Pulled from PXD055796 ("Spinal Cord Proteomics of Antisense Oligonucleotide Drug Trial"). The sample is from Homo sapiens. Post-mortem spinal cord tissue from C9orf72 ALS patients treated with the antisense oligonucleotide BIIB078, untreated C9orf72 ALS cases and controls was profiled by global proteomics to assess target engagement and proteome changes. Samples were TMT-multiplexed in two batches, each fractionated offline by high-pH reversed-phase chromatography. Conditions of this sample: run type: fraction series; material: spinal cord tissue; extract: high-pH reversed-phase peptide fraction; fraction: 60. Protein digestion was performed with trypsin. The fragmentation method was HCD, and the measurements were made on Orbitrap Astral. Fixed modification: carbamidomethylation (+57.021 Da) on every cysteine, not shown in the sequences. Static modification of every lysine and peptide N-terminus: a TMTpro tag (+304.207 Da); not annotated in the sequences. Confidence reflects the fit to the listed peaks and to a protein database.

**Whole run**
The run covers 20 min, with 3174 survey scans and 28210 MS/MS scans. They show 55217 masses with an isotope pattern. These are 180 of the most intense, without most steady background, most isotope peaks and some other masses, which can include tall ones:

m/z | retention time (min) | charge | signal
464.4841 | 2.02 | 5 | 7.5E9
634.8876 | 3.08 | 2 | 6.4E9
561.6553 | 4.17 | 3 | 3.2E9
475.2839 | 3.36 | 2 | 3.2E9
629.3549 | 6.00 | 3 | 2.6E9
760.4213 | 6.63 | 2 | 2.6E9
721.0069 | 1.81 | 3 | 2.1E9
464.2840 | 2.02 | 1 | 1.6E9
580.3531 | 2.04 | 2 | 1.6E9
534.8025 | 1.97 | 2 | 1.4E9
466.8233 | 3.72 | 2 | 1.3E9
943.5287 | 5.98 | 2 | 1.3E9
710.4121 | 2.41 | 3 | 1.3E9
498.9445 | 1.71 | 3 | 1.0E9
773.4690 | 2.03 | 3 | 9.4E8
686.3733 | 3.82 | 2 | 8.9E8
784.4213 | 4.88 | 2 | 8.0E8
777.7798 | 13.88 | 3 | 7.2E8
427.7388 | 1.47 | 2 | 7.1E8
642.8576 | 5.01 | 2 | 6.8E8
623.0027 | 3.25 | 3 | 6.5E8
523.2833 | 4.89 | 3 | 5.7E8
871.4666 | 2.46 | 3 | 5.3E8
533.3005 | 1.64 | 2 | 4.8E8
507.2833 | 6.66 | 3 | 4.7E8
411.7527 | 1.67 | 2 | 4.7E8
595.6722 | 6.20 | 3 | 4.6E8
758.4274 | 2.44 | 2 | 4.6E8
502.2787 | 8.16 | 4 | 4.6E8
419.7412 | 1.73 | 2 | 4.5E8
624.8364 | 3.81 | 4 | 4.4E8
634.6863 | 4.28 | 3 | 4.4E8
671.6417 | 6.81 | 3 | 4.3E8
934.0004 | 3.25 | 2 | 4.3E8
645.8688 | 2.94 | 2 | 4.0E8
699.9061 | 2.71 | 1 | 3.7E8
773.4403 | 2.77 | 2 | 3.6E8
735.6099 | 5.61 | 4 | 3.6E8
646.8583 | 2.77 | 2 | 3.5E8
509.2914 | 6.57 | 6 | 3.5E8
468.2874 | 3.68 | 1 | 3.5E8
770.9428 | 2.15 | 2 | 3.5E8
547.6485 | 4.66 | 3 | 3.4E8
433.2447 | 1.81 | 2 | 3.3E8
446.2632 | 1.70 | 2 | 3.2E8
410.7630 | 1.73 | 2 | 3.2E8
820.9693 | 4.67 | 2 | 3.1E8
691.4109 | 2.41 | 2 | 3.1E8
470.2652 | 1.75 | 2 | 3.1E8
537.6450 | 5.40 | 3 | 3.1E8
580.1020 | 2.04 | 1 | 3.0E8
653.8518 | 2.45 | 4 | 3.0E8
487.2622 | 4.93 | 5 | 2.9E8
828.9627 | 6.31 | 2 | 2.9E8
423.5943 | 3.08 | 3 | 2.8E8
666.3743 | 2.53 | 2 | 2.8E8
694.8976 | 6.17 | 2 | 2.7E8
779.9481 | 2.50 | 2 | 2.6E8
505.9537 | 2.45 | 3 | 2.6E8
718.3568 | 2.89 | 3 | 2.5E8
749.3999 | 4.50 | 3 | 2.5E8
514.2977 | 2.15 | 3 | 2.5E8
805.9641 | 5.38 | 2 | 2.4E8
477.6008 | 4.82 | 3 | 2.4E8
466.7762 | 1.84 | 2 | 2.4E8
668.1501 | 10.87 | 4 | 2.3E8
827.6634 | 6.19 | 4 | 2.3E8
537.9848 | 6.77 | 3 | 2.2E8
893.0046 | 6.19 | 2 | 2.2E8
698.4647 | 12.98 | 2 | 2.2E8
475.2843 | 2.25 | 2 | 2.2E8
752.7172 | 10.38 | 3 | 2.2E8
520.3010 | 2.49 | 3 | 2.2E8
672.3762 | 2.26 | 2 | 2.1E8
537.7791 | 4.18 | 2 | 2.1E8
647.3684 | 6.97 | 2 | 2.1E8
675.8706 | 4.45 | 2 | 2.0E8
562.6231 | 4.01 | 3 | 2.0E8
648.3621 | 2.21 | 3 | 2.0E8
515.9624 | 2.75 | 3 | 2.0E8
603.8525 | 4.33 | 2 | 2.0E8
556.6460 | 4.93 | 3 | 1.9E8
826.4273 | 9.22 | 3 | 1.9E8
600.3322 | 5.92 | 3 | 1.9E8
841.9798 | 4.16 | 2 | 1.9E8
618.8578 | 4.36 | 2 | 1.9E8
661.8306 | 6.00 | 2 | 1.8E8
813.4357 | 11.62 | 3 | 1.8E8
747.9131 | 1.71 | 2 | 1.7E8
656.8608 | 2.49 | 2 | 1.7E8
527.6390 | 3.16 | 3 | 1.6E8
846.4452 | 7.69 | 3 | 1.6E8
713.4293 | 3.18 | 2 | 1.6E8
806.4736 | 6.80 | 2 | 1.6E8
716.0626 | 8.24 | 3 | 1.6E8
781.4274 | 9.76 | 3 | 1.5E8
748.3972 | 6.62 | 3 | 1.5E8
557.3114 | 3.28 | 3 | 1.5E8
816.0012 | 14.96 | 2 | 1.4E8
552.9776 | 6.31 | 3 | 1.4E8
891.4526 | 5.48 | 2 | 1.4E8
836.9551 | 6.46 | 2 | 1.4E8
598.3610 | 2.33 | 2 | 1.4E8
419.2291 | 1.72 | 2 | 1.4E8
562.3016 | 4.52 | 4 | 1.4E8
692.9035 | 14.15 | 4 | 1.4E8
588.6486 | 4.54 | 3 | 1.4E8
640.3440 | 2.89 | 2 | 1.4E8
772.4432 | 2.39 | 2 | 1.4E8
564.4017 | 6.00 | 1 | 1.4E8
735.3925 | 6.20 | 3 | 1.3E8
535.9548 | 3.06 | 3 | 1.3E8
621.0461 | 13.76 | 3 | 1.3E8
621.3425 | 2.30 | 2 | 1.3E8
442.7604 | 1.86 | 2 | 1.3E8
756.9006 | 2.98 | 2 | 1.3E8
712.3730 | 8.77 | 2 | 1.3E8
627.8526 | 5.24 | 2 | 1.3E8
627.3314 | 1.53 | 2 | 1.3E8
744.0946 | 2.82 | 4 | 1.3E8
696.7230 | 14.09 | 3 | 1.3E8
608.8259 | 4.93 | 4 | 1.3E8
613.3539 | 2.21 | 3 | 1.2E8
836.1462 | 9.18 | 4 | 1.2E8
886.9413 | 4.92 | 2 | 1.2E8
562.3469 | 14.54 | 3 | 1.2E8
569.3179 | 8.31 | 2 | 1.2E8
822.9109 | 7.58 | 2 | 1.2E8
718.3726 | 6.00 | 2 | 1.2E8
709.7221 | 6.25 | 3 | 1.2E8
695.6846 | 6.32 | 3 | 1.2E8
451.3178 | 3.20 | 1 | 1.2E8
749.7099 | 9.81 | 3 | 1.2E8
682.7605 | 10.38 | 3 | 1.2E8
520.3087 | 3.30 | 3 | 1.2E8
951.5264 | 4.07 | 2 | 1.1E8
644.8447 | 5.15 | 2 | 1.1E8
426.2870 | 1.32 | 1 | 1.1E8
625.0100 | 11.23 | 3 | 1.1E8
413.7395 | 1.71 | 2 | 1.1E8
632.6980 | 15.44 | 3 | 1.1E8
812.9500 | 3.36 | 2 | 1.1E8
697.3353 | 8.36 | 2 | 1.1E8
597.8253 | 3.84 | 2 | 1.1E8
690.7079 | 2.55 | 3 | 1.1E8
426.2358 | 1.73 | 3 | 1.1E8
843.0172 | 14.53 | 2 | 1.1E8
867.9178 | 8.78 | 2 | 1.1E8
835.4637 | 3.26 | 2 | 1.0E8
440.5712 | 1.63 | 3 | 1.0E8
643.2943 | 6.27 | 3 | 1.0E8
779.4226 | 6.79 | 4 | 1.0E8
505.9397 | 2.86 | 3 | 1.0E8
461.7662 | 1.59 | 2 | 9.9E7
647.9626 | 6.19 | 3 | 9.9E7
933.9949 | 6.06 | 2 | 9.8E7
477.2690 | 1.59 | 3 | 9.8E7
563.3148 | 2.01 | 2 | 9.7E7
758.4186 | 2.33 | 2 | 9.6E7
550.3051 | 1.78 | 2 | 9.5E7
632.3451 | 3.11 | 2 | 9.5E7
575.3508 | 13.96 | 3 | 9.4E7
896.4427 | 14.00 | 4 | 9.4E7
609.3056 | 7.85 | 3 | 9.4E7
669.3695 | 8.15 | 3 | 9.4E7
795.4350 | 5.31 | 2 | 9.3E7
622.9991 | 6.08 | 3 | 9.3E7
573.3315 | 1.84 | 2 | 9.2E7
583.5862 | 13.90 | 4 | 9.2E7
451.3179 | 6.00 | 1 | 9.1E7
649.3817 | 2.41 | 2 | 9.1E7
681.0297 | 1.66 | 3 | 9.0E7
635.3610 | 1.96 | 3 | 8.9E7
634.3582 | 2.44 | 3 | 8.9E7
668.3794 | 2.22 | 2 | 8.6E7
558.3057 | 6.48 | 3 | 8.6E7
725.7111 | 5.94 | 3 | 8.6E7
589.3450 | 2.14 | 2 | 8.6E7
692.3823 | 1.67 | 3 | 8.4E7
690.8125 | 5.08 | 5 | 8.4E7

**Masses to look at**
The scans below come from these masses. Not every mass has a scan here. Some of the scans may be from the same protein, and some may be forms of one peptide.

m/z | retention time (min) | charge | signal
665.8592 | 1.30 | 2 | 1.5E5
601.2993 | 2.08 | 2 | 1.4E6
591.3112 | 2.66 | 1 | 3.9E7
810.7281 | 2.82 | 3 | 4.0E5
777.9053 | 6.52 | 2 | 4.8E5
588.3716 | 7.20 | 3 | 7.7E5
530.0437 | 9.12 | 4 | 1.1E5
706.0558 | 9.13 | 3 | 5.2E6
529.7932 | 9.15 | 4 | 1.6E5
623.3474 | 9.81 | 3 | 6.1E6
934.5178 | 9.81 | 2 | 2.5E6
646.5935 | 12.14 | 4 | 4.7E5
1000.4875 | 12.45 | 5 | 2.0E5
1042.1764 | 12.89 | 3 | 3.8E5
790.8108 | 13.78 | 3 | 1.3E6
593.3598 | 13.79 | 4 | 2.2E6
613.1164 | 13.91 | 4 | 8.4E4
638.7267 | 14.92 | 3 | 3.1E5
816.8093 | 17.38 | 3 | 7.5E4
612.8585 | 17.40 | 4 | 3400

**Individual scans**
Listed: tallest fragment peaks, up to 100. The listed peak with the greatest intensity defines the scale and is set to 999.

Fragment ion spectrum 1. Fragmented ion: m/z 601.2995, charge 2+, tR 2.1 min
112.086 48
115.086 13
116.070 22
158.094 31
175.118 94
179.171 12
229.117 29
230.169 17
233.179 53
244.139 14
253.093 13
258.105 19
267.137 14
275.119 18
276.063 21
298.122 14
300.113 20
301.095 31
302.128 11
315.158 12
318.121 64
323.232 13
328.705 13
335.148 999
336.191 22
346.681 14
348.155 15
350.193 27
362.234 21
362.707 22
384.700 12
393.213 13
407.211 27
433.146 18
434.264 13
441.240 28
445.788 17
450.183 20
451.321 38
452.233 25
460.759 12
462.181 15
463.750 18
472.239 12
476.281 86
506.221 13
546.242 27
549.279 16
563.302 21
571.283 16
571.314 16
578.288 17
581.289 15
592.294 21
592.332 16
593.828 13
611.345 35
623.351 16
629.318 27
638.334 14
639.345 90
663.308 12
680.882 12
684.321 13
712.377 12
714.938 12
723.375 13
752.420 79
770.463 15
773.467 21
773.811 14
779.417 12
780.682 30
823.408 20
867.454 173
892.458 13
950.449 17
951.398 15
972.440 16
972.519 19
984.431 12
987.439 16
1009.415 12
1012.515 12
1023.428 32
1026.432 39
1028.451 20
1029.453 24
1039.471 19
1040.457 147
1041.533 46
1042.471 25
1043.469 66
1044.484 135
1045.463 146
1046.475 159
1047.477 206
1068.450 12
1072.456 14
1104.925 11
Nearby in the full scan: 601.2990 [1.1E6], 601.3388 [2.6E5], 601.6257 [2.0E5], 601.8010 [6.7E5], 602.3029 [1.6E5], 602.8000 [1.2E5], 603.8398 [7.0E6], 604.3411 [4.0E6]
Peptide: GNYLDCR (confidence 0.95)
From: Serine protease 23 (PRSS23, O95084)
Assigned peaks:
175.118	y1 +R
335.148	y2 +C
450.183	y3 +D
362.234	b1 +G
476.281	b2 +N
639.345	b3 +Y
752.420	b4 +L
867.454	b5 +D
158.094	y1-NH3
318.121	y2-NH3
433.146	y3-NH3
546.242	y4-NH3
611.345	a3
592.294	p-H2O 2+
229.117	internal LD
276.063	internal DC
506.221	internal NYLD
112.086	imm. R-NH3

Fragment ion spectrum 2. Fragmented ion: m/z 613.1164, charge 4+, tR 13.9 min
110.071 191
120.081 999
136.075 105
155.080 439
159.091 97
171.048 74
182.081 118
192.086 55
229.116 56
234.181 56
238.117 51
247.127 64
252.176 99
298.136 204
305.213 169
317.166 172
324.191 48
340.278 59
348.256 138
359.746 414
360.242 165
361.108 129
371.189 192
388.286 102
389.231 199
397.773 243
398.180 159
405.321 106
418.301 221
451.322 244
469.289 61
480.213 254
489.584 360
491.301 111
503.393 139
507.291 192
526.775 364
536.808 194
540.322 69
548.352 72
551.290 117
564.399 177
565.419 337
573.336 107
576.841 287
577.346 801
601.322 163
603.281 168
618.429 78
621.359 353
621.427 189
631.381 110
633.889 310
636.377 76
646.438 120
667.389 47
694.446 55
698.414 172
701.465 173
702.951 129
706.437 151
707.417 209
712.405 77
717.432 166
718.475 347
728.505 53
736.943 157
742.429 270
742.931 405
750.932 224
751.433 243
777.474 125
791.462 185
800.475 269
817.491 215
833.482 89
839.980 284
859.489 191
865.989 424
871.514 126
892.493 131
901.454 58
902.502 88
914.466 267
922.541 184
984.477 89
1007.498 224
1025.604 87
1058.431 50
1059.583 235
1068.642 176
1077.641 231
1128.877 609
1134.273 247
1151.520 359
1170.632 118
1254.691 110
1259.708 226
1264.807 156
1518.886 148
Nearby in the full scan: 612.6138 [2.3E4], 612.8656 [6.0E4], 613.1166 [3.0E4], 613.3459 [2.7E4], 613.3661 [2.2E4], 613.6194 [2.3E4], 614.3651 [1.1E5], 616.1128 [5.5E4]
Peptide: WKETLFSVMPGLK picked at isotope +1 (confidence 0.99)
From: Inter-alpha-trypsin inhibitor heavy chain H4 (ITIH4, Q14624)
Assigned peaks:
451.322	y1 +K
564.399	y2 +L
621.427	y3 +G
718.475	y4 +P
359.746	y4 2+
491.301	b1 +W
577.346	b4 2+ +KET
633.889	b5 2+ +L
707.417	b6 2+ +F
750.932	b7 2+ +S
800.475	b8 2+ +V
865.989	b9 2+ +M
701.465	y4-NH3
698.414	b6-H2O 2+
742.429	b7-NH3 2+
791.462	b8-H2O 2+
120.081	imm. F
159.091	imm. W
305.213	cleaved tag
742.931	b7-NH3 2+ iso1
751.433	b7 2+ iso1

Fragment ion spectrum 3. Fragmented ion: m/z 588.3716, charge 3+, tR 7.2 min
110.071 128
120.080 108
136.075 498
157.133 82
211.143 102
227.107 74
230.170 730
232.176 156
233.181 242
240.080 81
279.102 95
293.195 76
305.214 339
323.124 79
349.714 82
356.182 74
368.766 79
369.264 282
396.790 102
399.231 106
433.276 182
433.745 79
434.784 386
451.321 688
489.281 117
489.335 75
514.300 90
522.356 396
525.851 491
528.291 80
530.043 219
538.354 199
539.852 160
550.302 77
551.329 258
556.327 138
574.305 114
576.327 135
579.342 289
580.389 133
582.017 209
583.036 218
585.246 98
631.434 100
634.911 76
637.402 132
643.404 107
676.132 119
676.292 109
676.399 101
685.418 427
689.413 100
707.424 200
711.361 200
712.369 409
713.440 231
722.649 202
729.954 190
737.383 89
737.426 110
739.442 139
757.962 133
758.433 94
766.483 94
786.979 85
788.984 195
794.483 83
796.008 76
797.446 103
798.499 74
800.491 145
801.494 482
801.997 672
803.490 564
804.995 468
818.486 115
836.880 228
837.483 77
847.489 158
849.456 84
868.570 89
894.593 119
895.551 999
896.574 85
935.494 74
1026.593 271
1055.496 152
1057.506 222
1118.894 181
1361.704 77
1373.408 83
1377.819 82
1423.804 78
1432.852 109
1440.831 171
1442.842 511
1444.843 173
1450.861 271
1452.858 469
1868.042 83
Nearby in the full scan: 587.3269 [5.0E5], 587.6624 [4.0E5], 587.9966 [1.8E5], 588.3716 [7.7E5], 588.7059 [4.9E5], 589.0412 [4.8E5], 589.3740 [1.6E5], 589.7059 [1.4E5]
Peptide: KMPLFSK (confidence 0.99)
From: Calcium-binding protein 39-like (CAB39L, Q9H9S4)
Assigned peaks:
451.321	y1 +K
538.354	y2 +S
685.418	y3 +F
798.499	y4 +L
895.551	y5 +P
1026.593	y6 +M
369.264	b1 2+ +K
868.570	b2 +M
434.784	b2 2+
539.852	b4 2+ +PL
120.080	imm. F
305.214	cleaved tag

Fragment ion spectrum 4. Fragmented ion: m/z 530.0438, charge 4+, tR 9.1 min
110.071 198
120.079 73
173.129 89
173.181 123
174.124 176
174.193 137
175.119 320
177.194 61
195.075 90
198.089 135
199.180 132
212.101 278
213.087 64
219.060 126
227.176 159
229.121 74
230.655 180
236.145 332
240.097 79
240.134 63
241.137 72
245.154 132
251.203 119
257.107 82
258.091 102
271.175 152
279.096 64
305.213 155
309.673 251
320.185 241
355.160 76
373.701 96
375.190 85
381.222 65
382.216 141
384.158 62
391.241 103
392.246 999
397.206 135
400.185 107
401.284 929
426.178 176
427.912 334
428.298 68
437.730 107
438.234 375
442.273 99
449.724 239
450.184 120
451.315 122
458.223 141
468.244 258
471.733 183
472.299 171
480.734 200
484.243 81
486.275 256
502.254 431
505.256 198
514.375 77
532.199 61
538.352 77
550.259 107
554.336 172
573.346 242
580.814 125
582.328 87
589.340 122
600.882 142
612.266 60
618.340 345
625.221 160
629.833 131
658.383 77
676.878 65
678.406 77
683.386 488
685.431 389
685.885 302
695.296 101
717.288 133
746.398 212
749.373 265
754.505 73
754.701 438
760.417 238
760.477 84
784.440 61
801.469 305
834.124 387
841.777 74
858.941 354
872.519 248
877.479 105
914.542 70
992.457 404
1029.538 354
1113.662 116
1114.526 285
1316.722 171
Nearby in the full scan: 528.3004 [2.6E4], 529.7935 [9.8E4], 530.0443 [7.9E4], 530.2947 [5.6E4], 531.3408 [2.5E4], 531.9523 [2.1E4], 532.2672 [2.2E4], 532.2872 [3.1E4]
Peptide: SPEQQETVLDGNLIIR picked at isotope +1 (confidence 0.99)
From: Inter-alpha-trypsin inhibitor heavy chain H4 (ITIH4, Q14624)
Assigned peaks:
175.119	y1 +R
401.284	y3 +II
514.375	y4 +L
685.431	y6 +GN
1113.662	y10
685.885	y12 2+ +QE
392.246	b1 +S
618.340	b3 +PE
746.398	b4 +Q
1316.722	b9
271.175	y2-NH3
676.878	y12-H2O 2+
355.160	internal PEQ
400.185	internal LDGN
458.223	internal QETV
612.266	internal PEQQE
305.213	cleaved tag

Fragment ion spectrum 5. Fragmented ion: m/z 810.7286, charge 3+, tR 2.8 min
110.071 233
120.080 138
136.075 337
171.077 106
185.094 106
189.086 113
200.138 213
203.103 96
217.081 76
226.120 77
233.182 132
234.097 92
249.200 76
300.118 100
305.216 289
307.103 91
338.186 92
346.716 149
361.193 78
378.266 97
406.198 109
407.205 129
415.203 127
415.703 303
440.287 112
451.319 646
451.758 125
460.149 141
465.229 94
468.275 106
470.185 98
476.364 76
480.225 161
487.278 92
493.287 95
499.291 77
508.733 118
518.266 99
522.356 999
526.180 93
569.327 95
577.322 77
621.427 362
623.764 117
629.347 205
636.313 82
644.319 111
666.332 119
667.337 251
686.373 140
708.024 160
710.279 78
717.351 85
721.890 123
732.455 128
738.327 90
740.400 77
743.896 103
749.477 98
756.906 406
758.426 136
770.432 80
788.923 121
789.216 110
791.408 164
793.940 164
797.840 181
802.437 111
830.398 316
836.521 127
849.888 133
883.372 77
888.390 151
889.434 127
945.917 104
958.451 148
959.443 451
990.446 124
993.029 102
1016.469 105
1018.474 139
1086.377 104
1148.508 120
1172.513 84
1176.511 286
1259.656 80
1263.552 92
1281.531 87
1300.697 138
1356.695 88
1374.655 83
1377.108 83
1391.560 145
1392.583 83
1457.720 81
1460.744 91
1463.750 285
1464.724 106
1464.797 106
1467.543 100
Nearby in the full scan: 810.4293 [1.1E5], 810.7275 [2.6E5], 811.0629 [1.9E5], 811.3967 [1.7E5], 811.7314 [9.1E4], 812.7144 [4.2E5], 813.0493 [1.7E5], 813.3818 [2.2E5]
Peptide: TCTYEGCSETTSQVAK (confidence 0.99)
From: Regulatory factor X-associated protein (RFXAP, O00287)
Assigned peaks:
451.319	y1 +K
522.356	y2 +A
621.427	y3 +V
749.477	y4 +Q
836.521	y5 +S
667.337	b3 +TCT
830.398	b4 +Y
959.443	b5 +E
1016.469	b6 +G
1176.511	b7 +C
1263.552	b8 +S
1392.583	b9 +E
732.455	y4-NH3
378.266	a1
1148.508	a7
136.075	imm. Y
305.216	cleaved tag

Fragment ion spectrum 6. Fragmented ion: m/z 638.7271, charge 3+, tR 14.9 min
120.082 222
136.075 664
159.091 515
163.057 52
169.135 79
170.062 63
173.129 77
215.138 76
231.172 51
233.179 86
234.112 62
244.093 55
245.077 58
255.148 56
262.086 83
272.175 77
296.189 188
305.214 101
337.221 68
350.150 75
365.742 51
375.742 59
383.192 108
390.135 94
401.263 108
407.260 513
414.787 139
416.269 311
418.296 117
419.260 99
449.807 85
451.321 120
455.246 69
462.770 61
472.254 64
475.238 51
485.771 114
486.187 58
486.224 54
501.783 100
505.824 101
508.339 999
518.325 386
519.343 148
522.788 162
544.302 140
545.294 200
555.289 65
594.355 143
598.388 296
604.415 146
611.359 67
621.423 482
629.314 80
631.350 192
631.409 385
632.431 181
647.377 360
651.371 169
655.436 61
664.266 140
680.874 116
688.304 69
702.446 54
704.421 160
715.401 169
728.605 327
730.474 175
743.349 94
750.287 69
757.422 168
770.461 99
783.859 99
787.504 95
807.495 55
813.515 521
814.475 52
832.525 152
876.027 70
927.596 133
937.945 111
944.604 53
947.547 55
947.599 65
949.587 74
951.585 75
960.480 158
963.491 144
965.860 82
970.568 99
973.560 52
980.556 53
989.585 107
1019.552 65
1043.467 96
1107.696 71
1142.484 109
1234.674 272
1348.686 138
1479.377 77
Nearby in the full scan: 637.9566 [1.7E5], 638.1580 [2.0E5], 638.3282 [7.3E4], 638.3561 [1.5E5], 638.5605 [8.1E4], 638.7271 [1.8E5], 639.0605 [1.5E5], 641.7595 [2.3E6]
Peptide: NVLVTIYWLGK (confidence 0.99)
From: LIM and calponin homology domains-containing protein 1 (LIMCH1, Q9UPQ0)
Assigned peaks:
451.321	y1 +K
508.339	y2 +G
621.423	y3 +L
807.495	y4 +W
970.568	y5 +Y
419.260	b1 +N
518.325	b2 +V
631.409	b3 +L
730.474	b4 +V
944.604	b6 +TI
813.515	b5-H2O
927.596	b6-NH3
136.075	imm. Y
159.091	imm. W
305.214	cleaved tag

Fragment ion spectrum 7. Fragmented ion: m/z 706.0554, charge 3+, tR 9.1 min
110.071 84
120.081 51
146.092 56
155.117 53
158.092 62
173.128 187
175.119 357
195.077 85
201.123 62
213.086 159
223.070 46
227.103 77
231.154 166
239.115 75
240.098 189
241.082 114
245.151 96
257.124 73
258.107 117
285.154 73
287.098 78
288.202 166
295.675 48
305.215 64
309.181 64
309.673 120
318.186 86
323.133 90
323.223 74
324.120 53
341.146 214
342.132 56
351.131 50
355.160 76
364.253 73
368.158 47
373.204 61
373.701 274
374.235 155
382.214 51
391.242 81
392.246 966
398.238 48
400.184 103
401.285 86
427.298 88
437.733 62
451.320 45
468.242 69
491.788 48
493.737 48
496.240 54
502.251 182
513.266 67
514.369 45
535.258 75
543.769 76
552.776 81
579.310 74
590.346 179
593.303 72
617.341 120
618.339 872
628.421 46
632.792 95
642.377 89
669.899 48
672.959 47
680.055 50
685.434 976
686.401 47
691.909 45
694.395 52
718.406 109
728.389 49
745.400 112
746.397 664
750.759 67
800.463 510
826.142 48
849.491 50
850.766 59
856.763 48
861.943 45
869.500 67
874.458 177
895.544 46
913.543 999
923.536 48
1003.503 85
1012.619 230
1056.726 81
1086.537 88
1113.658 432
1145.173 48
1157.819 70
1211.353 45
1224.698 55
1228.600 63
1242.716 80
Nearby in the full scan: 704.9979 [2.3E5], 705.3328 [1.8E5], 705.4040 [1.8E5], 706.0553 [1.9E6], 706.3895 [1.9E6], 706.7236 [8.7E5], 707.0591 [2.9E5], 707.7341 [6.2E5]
Peptide: SPEQQETVLDGNLIIR (confidence 0.99)
From: Inter-alpha-trypsin inhibitor heavy chain H4 (ITIH4, Q14624)
Assigned peaks:
175.119	y1 +R
288.202	y2 +I
401.285	y3 +I
514.369	y4 +L
628.421	y5 +N
685.434	y6 +G
800.463	y7 +D
913.543	y8 +L
1012.619	y9 +V
1113.658	y10 +T
1242.716	y11 +E
392.246	b1 +S
618.339	b3 +PE
746.397	b4 +Q
874.458	b5 +Q
1003.503	b6 +E
158.092	y1-NH3
895.544	y8-H2O
1224.698	y11-H2O
728.389	b4-H2O
1086.537	b7-H2O
364.253	a1
590.346	a3
718.406	a4
173.128	internal TV-CO
201.123	internal TV
227.103	internal PE
240.098	internal EQ-H2O
257.124	internal QQ
258.107	internal EQ
285.154	internal GNL
287.098	internal DGN
355.160	internal PEQ
398.238	internal GNLI
400.184	internal LDGN
305.215	cleaved tag

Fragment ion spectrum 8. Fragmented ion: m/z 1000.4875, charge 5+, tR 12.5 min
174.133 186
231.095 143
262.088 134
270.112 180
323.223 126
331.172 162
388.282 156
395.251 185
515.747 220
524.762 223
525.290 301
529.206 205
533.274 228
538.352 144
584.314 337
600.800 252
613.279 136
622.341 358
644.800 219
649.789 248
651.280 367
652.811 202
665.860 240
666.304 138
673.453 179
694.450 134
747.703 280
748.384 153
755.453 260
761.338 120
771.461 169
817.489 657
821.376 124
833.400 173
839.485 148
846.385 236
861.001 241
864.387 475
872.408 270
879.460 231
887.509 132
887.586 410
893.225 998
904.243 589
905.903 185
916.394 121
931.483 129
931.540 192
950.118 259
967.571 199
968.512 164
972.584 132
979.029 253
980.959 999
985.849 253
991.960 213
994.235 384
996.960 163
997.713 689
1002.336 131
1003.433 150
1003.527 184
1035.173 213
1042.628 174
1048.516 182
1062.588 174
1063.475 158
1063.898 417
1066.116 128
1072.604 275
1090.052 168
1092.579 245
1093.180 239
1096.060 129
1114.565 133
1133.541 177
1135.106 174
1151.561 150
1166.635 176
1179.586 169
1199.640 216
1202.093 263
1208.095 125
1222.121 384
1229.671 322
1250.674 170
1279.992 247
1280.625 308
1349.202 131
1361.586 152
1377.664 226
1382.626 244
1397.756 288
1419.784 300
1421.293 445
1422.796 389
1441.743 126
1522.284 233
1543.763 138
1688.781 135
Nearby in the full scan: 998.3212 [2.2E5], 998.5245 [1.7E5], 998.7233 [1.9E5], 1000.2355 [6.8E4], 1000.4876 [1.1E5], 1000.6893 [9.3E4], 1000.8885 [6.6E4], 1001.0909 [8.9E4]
Peptide: no reliable match

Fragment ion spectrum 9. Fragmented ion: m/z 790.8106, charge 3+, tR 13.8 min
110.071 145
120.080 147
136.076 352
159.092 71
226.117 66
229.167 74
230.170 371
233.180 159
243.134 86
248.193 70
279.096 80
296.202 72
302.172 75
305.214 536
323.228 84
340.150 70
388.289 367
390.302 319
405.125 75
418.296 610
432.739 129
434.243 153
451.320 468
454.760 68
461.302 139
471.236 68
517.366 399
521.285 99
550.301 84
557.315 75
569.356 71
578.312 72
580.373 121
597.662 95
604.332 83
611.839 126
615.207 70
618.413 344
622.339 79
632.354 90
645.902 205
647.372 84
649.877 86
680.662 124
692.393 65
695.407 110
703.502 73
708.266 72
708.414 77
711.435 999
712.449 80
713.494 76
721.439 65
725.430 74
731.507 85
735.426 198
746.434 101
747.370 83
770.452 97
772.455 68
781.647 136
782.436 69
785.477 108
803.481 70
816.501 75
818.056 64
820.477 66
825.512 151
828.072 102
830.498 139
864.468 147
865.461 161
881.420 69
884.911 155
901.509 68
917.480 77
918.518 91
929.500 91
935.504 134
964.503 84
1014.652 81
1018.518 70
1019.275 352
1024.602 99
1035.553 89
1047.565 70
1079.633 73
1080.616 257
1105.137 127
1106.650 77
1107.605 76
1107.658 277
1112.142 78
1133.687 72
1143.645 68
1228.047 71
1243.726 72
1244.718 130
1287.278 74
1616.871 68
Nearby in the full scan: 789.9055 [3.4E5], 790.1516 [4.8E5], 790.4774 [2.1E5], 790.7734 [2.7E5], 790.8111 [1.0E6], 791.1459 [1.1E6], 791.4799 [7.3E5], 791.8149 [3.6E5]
Peptide: IVTLFSDFKPYK (confidence 0.99)
From: CD109 antigen (CD109, Q6YHK3)
Assigned peaks:
451.320	y1 +K
711.435	y3 +PY
645.902	y5 2+ +FK
820.477	y8 2+ +FSD
418.296	b1 +I
517.366	b2 +V
618.413	b3 +T
731.507	b4 +L
1080.616	b7 +FSD
830.498	b9 2+ +FK
918.518	y10-H2O 2+
713.494	b4-H2O
390.302	a1
703.502	a4
695.407	internal DFK
782.436	internal SDFK
120.080	imm. F
136.076	imm. Y
305.214	cleaved tag

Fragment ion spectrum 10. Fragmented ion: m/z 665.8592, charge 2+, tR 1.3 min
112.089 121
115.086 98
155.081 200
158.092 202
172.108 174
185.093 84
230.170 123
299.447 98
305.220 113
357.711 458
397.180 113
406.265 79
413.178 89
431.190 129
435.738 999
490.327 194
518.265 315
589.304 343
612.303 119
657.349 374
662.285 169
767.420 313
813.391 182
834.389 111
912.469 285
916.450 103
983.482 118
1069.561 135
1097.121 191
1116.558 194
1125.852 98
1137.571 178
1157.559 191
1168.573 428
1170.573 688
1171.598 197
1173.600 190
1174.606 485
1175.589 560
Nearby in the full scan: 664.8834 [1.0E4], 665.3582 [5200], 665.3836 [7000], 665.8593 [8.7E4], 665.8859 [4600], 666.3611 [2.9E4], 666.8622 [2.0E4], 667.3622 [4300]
Peptide: NVHSAGAAGSR (confidence 0.99)
From: a variant or close relative of Inter-alpha-trypsin inhibitor heavy chain H4 (ITIH4, Q14624)
Assigned peaks:
518.265	y6
589.304	y7 +A
813.391	y9 +HS
912.469	y10 +V
435.738	b6 2+
1069.561	b9 +AAG
158.092	y1-NH3
490.327	a2
657.349	p-NH3 2+

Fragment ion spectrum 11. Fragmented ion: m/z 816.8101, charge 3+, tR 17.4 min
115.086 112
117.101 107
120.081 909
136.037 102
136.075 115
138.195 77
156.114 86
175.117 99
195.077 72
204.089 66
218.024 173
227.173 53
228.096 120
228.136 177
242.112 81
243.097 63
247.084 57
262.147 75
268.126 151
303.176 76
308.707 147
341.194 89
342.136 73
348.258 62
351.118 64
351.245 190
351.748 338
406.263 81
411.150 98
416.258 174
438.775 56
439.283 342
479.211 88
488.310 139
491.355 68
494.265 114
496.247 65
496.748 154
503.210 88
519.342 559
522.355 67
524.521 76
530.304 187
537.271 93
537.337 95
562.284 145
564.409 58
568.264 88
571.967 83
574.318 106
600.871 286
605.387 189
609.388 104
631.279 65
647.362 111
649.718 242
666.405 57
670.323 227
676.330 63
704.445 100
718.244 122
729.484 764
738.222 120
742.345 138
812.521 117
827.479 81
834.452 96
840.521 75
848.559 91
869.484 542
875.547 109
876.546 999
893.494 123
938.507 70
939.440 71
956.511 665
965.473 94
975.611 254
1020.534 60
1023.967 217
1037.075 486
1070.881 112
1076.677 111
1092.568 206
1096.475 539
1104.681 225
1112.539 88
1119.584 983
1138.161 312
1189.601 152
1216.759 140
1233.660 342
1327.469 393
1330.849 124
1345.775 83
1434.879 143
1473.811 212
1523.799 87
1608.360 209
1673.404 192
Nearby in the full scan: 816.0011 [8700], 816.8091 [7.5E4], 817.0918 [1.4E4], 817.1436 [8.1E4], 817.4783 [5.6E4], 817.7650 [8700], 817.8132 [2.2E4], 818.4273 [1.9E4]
Peptide: TIPLFVQLLYSPIENIQR (confidence 0.99)
From: Catenin beta-1 (CTNNB1, P35222)
Assigned peaks:
175.117	y1 +R
303.176	y2 +Q
416.258	y3 +I
530.304	y4 +N
869.484	y7 +PIE
956.511	y8 +S
1119.584	y9 +Y
1473.811	y12 +QLL
406.263	b1 +T
519.342	b2 +I
729.484	b4 +PL
876.546	b5 +F
975.611	b6 +V
1216.759	b8 +QL
938.507	y8-H2O
491.355	a2
120.081	imm. F
136.075	imm. Y

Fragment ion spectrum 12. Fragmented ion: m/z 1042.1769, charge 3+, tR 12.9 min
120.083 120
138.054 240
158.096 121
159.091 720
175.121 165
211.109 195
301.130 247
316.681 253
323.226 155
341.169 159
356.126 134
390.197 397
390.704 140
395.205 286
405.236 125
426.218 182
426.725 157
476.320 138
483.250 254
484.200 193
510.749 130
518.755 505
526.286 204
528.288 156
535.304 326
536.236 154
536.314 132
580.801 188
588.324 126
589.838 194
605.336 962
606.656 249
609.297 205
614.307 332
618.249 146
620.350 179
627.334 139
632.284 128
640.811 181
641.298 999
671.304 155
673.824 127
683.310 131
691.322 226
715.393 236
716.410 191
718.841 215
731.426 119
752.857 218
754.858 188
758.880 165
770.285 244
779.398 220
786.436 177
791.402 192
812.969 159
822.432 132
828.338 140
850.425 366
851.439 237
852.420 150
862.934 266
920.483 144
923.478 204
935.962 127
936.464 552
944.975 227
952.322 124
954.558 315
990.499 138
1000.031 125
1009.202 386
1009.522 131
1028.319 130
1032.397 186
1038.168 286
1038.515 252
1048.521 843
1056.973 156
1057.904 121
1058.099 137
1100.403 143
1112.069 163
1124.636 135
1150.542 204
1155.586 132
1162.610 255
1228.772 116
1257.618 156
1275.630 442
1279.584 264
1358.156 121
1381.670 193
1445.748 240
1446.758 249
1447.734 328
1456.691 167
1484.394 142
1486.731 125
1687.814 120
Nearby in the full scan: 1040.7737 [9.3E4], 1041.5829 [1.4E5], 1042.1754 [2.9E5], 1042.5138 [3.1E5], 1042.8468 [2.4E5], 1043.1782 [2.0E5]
Peptide: TEPM(ox)AWNETADLGLDIGAQGEPLGYR (confidence 0.99)
From: Catenin beta-1 (CTNNB1, P35222)
Assigned peaks:
175.121	y1 +R
395.205	y3 +GY
605.336	y5 +PL
791.402	y7 +GE
990.499	y9 +AQ
580.801	y11 2+ +IG
1275.630	y12 +D
1445.748	y14 +GL
923.478	y18 2+
535.304	b2 +TE
779.398	b4 +PM(ox)
850.425	b5 +A
1150.542	b7 +WN
1279.584	b8 +E
588.324	y5-NH3
1257.618	y12-H2O
715.393	b4-CH4SO
822.432	a5
159.091	imm. W
1446.758	y14 iso1

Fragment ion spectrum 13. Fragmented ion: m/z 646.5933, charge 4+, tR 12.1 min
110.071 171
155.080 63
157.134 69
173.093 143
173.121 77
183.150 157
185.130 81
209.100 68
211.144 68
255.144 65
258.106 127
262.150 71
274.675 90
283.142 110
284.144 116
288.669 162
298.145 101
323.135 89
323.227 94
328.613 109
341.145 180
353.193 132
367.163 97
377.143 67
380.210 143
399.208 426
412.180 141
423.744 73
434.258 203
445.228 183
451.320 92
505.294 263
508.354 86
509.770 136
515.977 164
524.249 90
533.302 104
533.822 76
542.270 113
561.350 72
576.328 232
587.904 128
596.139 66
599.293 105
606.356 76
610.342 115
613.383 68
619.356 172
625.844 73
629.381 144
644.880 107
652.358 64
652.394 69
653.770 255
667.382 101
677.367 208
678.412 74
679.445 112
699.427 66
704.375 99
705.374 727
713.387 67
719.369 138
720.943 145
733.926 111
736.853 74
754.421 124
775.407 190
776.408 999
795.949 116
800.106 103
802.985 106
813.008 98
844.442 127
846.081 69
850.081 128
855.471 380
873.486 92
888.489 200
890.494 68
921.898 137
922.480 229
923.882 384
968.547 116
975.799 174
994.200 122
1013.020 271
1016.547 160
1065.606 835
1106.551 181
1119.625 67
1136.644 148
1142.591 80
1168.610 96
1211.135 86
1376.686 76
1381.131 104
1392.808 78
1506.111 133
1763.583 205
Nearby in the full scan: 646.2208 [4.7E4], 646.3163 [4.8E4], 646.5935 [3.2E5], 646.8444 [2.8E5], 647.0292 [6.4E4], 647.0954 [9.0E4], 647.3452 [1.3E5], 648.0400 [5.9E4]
Peptide: EAAEAIEAEGATAPLTELLHSR (confidence 0.99)
From: Catenin beta-1 (CTNNB1, P35222)
Assigned peaks:
262.150	y2 +SR
399.208	y3 +H
754.421	y6 +ELL
855.471	y7 +T
968.547	y8 +L
1065.606	y9 +P
533.302	y9 2+
1136.644	y10 +A
619.356	y11 2+ +T
434.258	b1 +E
505.294	b2 +A
576.328	b3 +A
705.374	b4 +E
776.408	b5 +A
1119.625	y10-NH3
610.342	y11-H2O 2+
258.106	internal AEG
110.071	imm. H

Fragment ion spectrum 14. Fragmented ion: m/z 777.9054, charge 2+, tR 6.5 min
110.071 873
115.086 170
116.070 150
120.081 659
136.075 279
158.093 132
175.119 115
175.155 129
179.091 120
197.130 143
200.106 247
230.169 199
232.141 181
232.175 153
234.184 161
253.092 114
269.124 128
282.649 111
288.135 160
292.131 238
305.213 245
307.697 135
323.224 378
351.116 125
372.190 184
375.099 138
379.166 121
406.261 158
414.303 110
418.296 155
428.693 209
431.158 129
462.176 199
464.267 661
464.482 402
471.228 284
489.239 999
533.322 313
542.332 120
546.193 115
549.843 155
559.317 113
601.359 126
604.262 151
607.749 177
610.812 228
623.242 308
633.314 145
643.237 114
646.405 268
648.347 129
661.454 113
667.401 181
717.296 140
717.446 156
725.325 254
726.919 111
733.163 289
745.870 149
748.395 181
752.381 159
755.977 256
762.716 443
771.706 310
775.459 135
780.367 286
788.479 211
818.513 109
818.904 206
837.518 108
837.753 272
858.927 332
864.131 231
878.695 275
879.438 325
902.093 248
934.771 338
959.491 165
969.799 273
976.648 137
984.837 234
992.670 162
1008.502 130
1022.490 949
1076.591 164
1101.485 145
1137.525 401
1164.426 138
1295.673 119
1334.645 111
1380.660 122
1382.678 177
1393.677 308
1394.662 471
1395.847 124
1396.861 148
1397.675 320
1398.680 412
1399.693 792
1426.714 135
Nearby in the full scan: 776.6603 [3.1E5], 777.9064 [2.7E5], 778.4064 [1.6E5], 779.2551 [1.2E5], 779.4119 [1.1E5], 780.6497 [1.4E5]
Peptide: LDLAAYDQEGR (confidence 0.99)
From: Nuclear pore membrane glycoprotein 210 (NUP210, Q8TEM1)
Assigned peaks:
175.119	y1 +R
232.141	y2 +G
489.239	y4 +QE
604.262	y5 +D
1022.490	y9
1137.525	y10 +D
418.296	b1 +L
533.322	b2 +D
646.405	b3 +L
717.446	b4 +A
788.479	b5 +A
158.093	y1-NH3
471.228	y4-H2O
136.075	imm. Y
305.213	cleaved tag

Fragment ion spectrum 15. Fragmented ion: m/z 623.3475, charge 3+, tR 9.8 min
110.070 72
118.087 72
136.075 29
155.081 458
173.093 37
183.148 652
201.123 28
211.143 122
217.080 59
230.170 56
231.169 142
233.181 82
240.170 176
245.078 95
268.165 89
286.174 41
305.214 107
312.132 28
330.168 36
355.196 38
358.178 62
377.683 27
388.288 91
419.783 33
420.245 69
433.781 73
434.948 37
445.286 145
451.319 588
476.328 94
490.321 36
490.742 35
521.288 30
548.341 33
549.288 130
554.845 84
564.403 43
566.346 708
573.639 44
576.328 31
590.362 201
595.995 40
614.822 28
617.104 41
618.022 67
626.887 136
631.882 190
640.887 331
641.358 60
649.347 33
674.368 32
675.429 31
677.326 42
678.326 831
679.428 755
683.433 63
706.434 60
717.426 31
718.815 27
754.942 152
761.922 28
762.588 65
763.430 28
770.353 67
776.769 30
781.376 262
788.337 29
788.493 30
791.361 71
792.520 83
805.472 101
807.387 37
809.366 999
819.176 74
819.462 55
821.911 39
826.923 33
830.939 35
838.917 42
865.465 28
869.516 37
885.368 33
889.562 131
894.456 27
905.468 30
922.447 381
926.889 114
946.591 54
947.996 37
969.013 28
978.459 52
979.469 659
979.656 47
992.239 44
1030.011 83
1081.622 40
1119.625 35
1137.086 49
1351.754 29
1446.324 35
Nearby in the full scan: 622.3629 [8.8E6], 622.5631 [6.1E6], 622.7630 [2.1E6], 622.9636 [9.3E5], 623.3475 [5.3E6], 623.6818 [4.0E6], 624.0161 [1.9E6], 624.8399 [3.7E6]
Peptide: DEEMIGPIIDK (confidence 0.99)
From: Obg-like ATPase 1 (OLA1, Q9NTK5)
Assigned peaks:
451.319	y1 +K
566.346	y2 +D
679.428	y3 +I
792.520	y4 +I
889.562	y5 +P
445.286	y5 2+
946.591	y6 +G
420.245	b1 +D
549.288	b2 +E
678.326	b3 +E
809.366	b4 +M
922.447	b5 +I
979.469	b6 +G
548.341	y2-H2O
791.361	b4-H2O
521.288	a2
781.376	a4
894.456	a5
155.081	internal GP
183.148	internal PI-CO
211.143	internal PI
268.165	internal IGP
305.214	cleaved tag

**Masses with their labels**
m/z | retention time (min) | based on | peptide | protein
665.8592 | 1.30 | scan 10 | NVHSAGAAGSR | a variant or close relative of ITIH4
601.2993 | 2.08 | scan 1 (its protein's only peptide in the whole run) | GNYLDCR | PRSS23 (rests on one peptide)
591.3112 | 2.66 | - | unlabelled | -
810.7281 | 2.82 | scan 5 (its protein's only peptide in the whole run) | TCTYEGCSETTSQVAK | RFXAP (rests on one peptide)
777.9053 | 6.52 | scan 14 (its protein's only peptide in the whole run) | LDLAAYDQEGR | NUP210 (rests on one peptide)
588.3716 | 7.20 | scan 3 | KMPLFSK | CAB39L
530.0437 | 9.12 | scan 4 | SPEQQETVLDGNLIIR picked at isotope +1 | ITIH4
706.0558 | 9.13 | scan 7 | SPEQQETVLDGNLIIR | ITIH4
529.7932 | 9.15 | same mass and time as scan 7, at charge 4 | SPEQQETVLDGNLIIR | ITIH4
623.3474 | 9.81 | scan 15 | DEEMIGPIIDK | OLA1
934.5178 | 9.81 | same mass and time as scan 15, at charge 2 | DEEMIGPIIDK | OLA1
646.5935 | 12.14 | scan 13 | EAAEAIEAEGATAPLTELLHSR | CTNNB1
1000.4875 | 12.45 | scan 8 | unlabelled | -
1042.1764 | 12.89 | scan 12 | TEPM(ox)AWNETADLGLDIGAQGEPLGYR | CTNNB1
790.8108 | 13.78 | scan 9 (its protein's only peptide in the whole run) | IVTLFSDFKPYK | CD109 (rests on one peptide)
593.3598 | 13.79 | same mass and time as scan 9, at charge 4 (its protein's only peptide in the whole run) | IVTLFSDFKPYK | CD109 (rests on one peptide)
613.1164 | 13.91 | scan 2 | WKETLFSVMPGLK picked at isotope +1 | ITIH4
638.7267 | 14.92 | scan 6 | NVLVTIYWLGK | LIMCH1
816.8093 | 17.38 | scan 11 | TIPLFVQLLYSPIENIQR | CTNNB1
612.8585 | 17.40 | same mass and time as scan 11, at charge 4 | TIPLFVQLLYSPIENIQR | CTNNB1

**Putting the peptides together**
- Scans 2, 4, 7 and 10: 3 peptides of Inter-alpha-trypsin inhibitor heavy chain H4 (ITIH4, Q14624) or of its close relatives.
- Scans 11, 12 and 13: 3 peptides of Catenin beta-1 (CTNNB1, P35222). These scans cover residues 595-612, 626-647 and 685-710 of its 781 residues.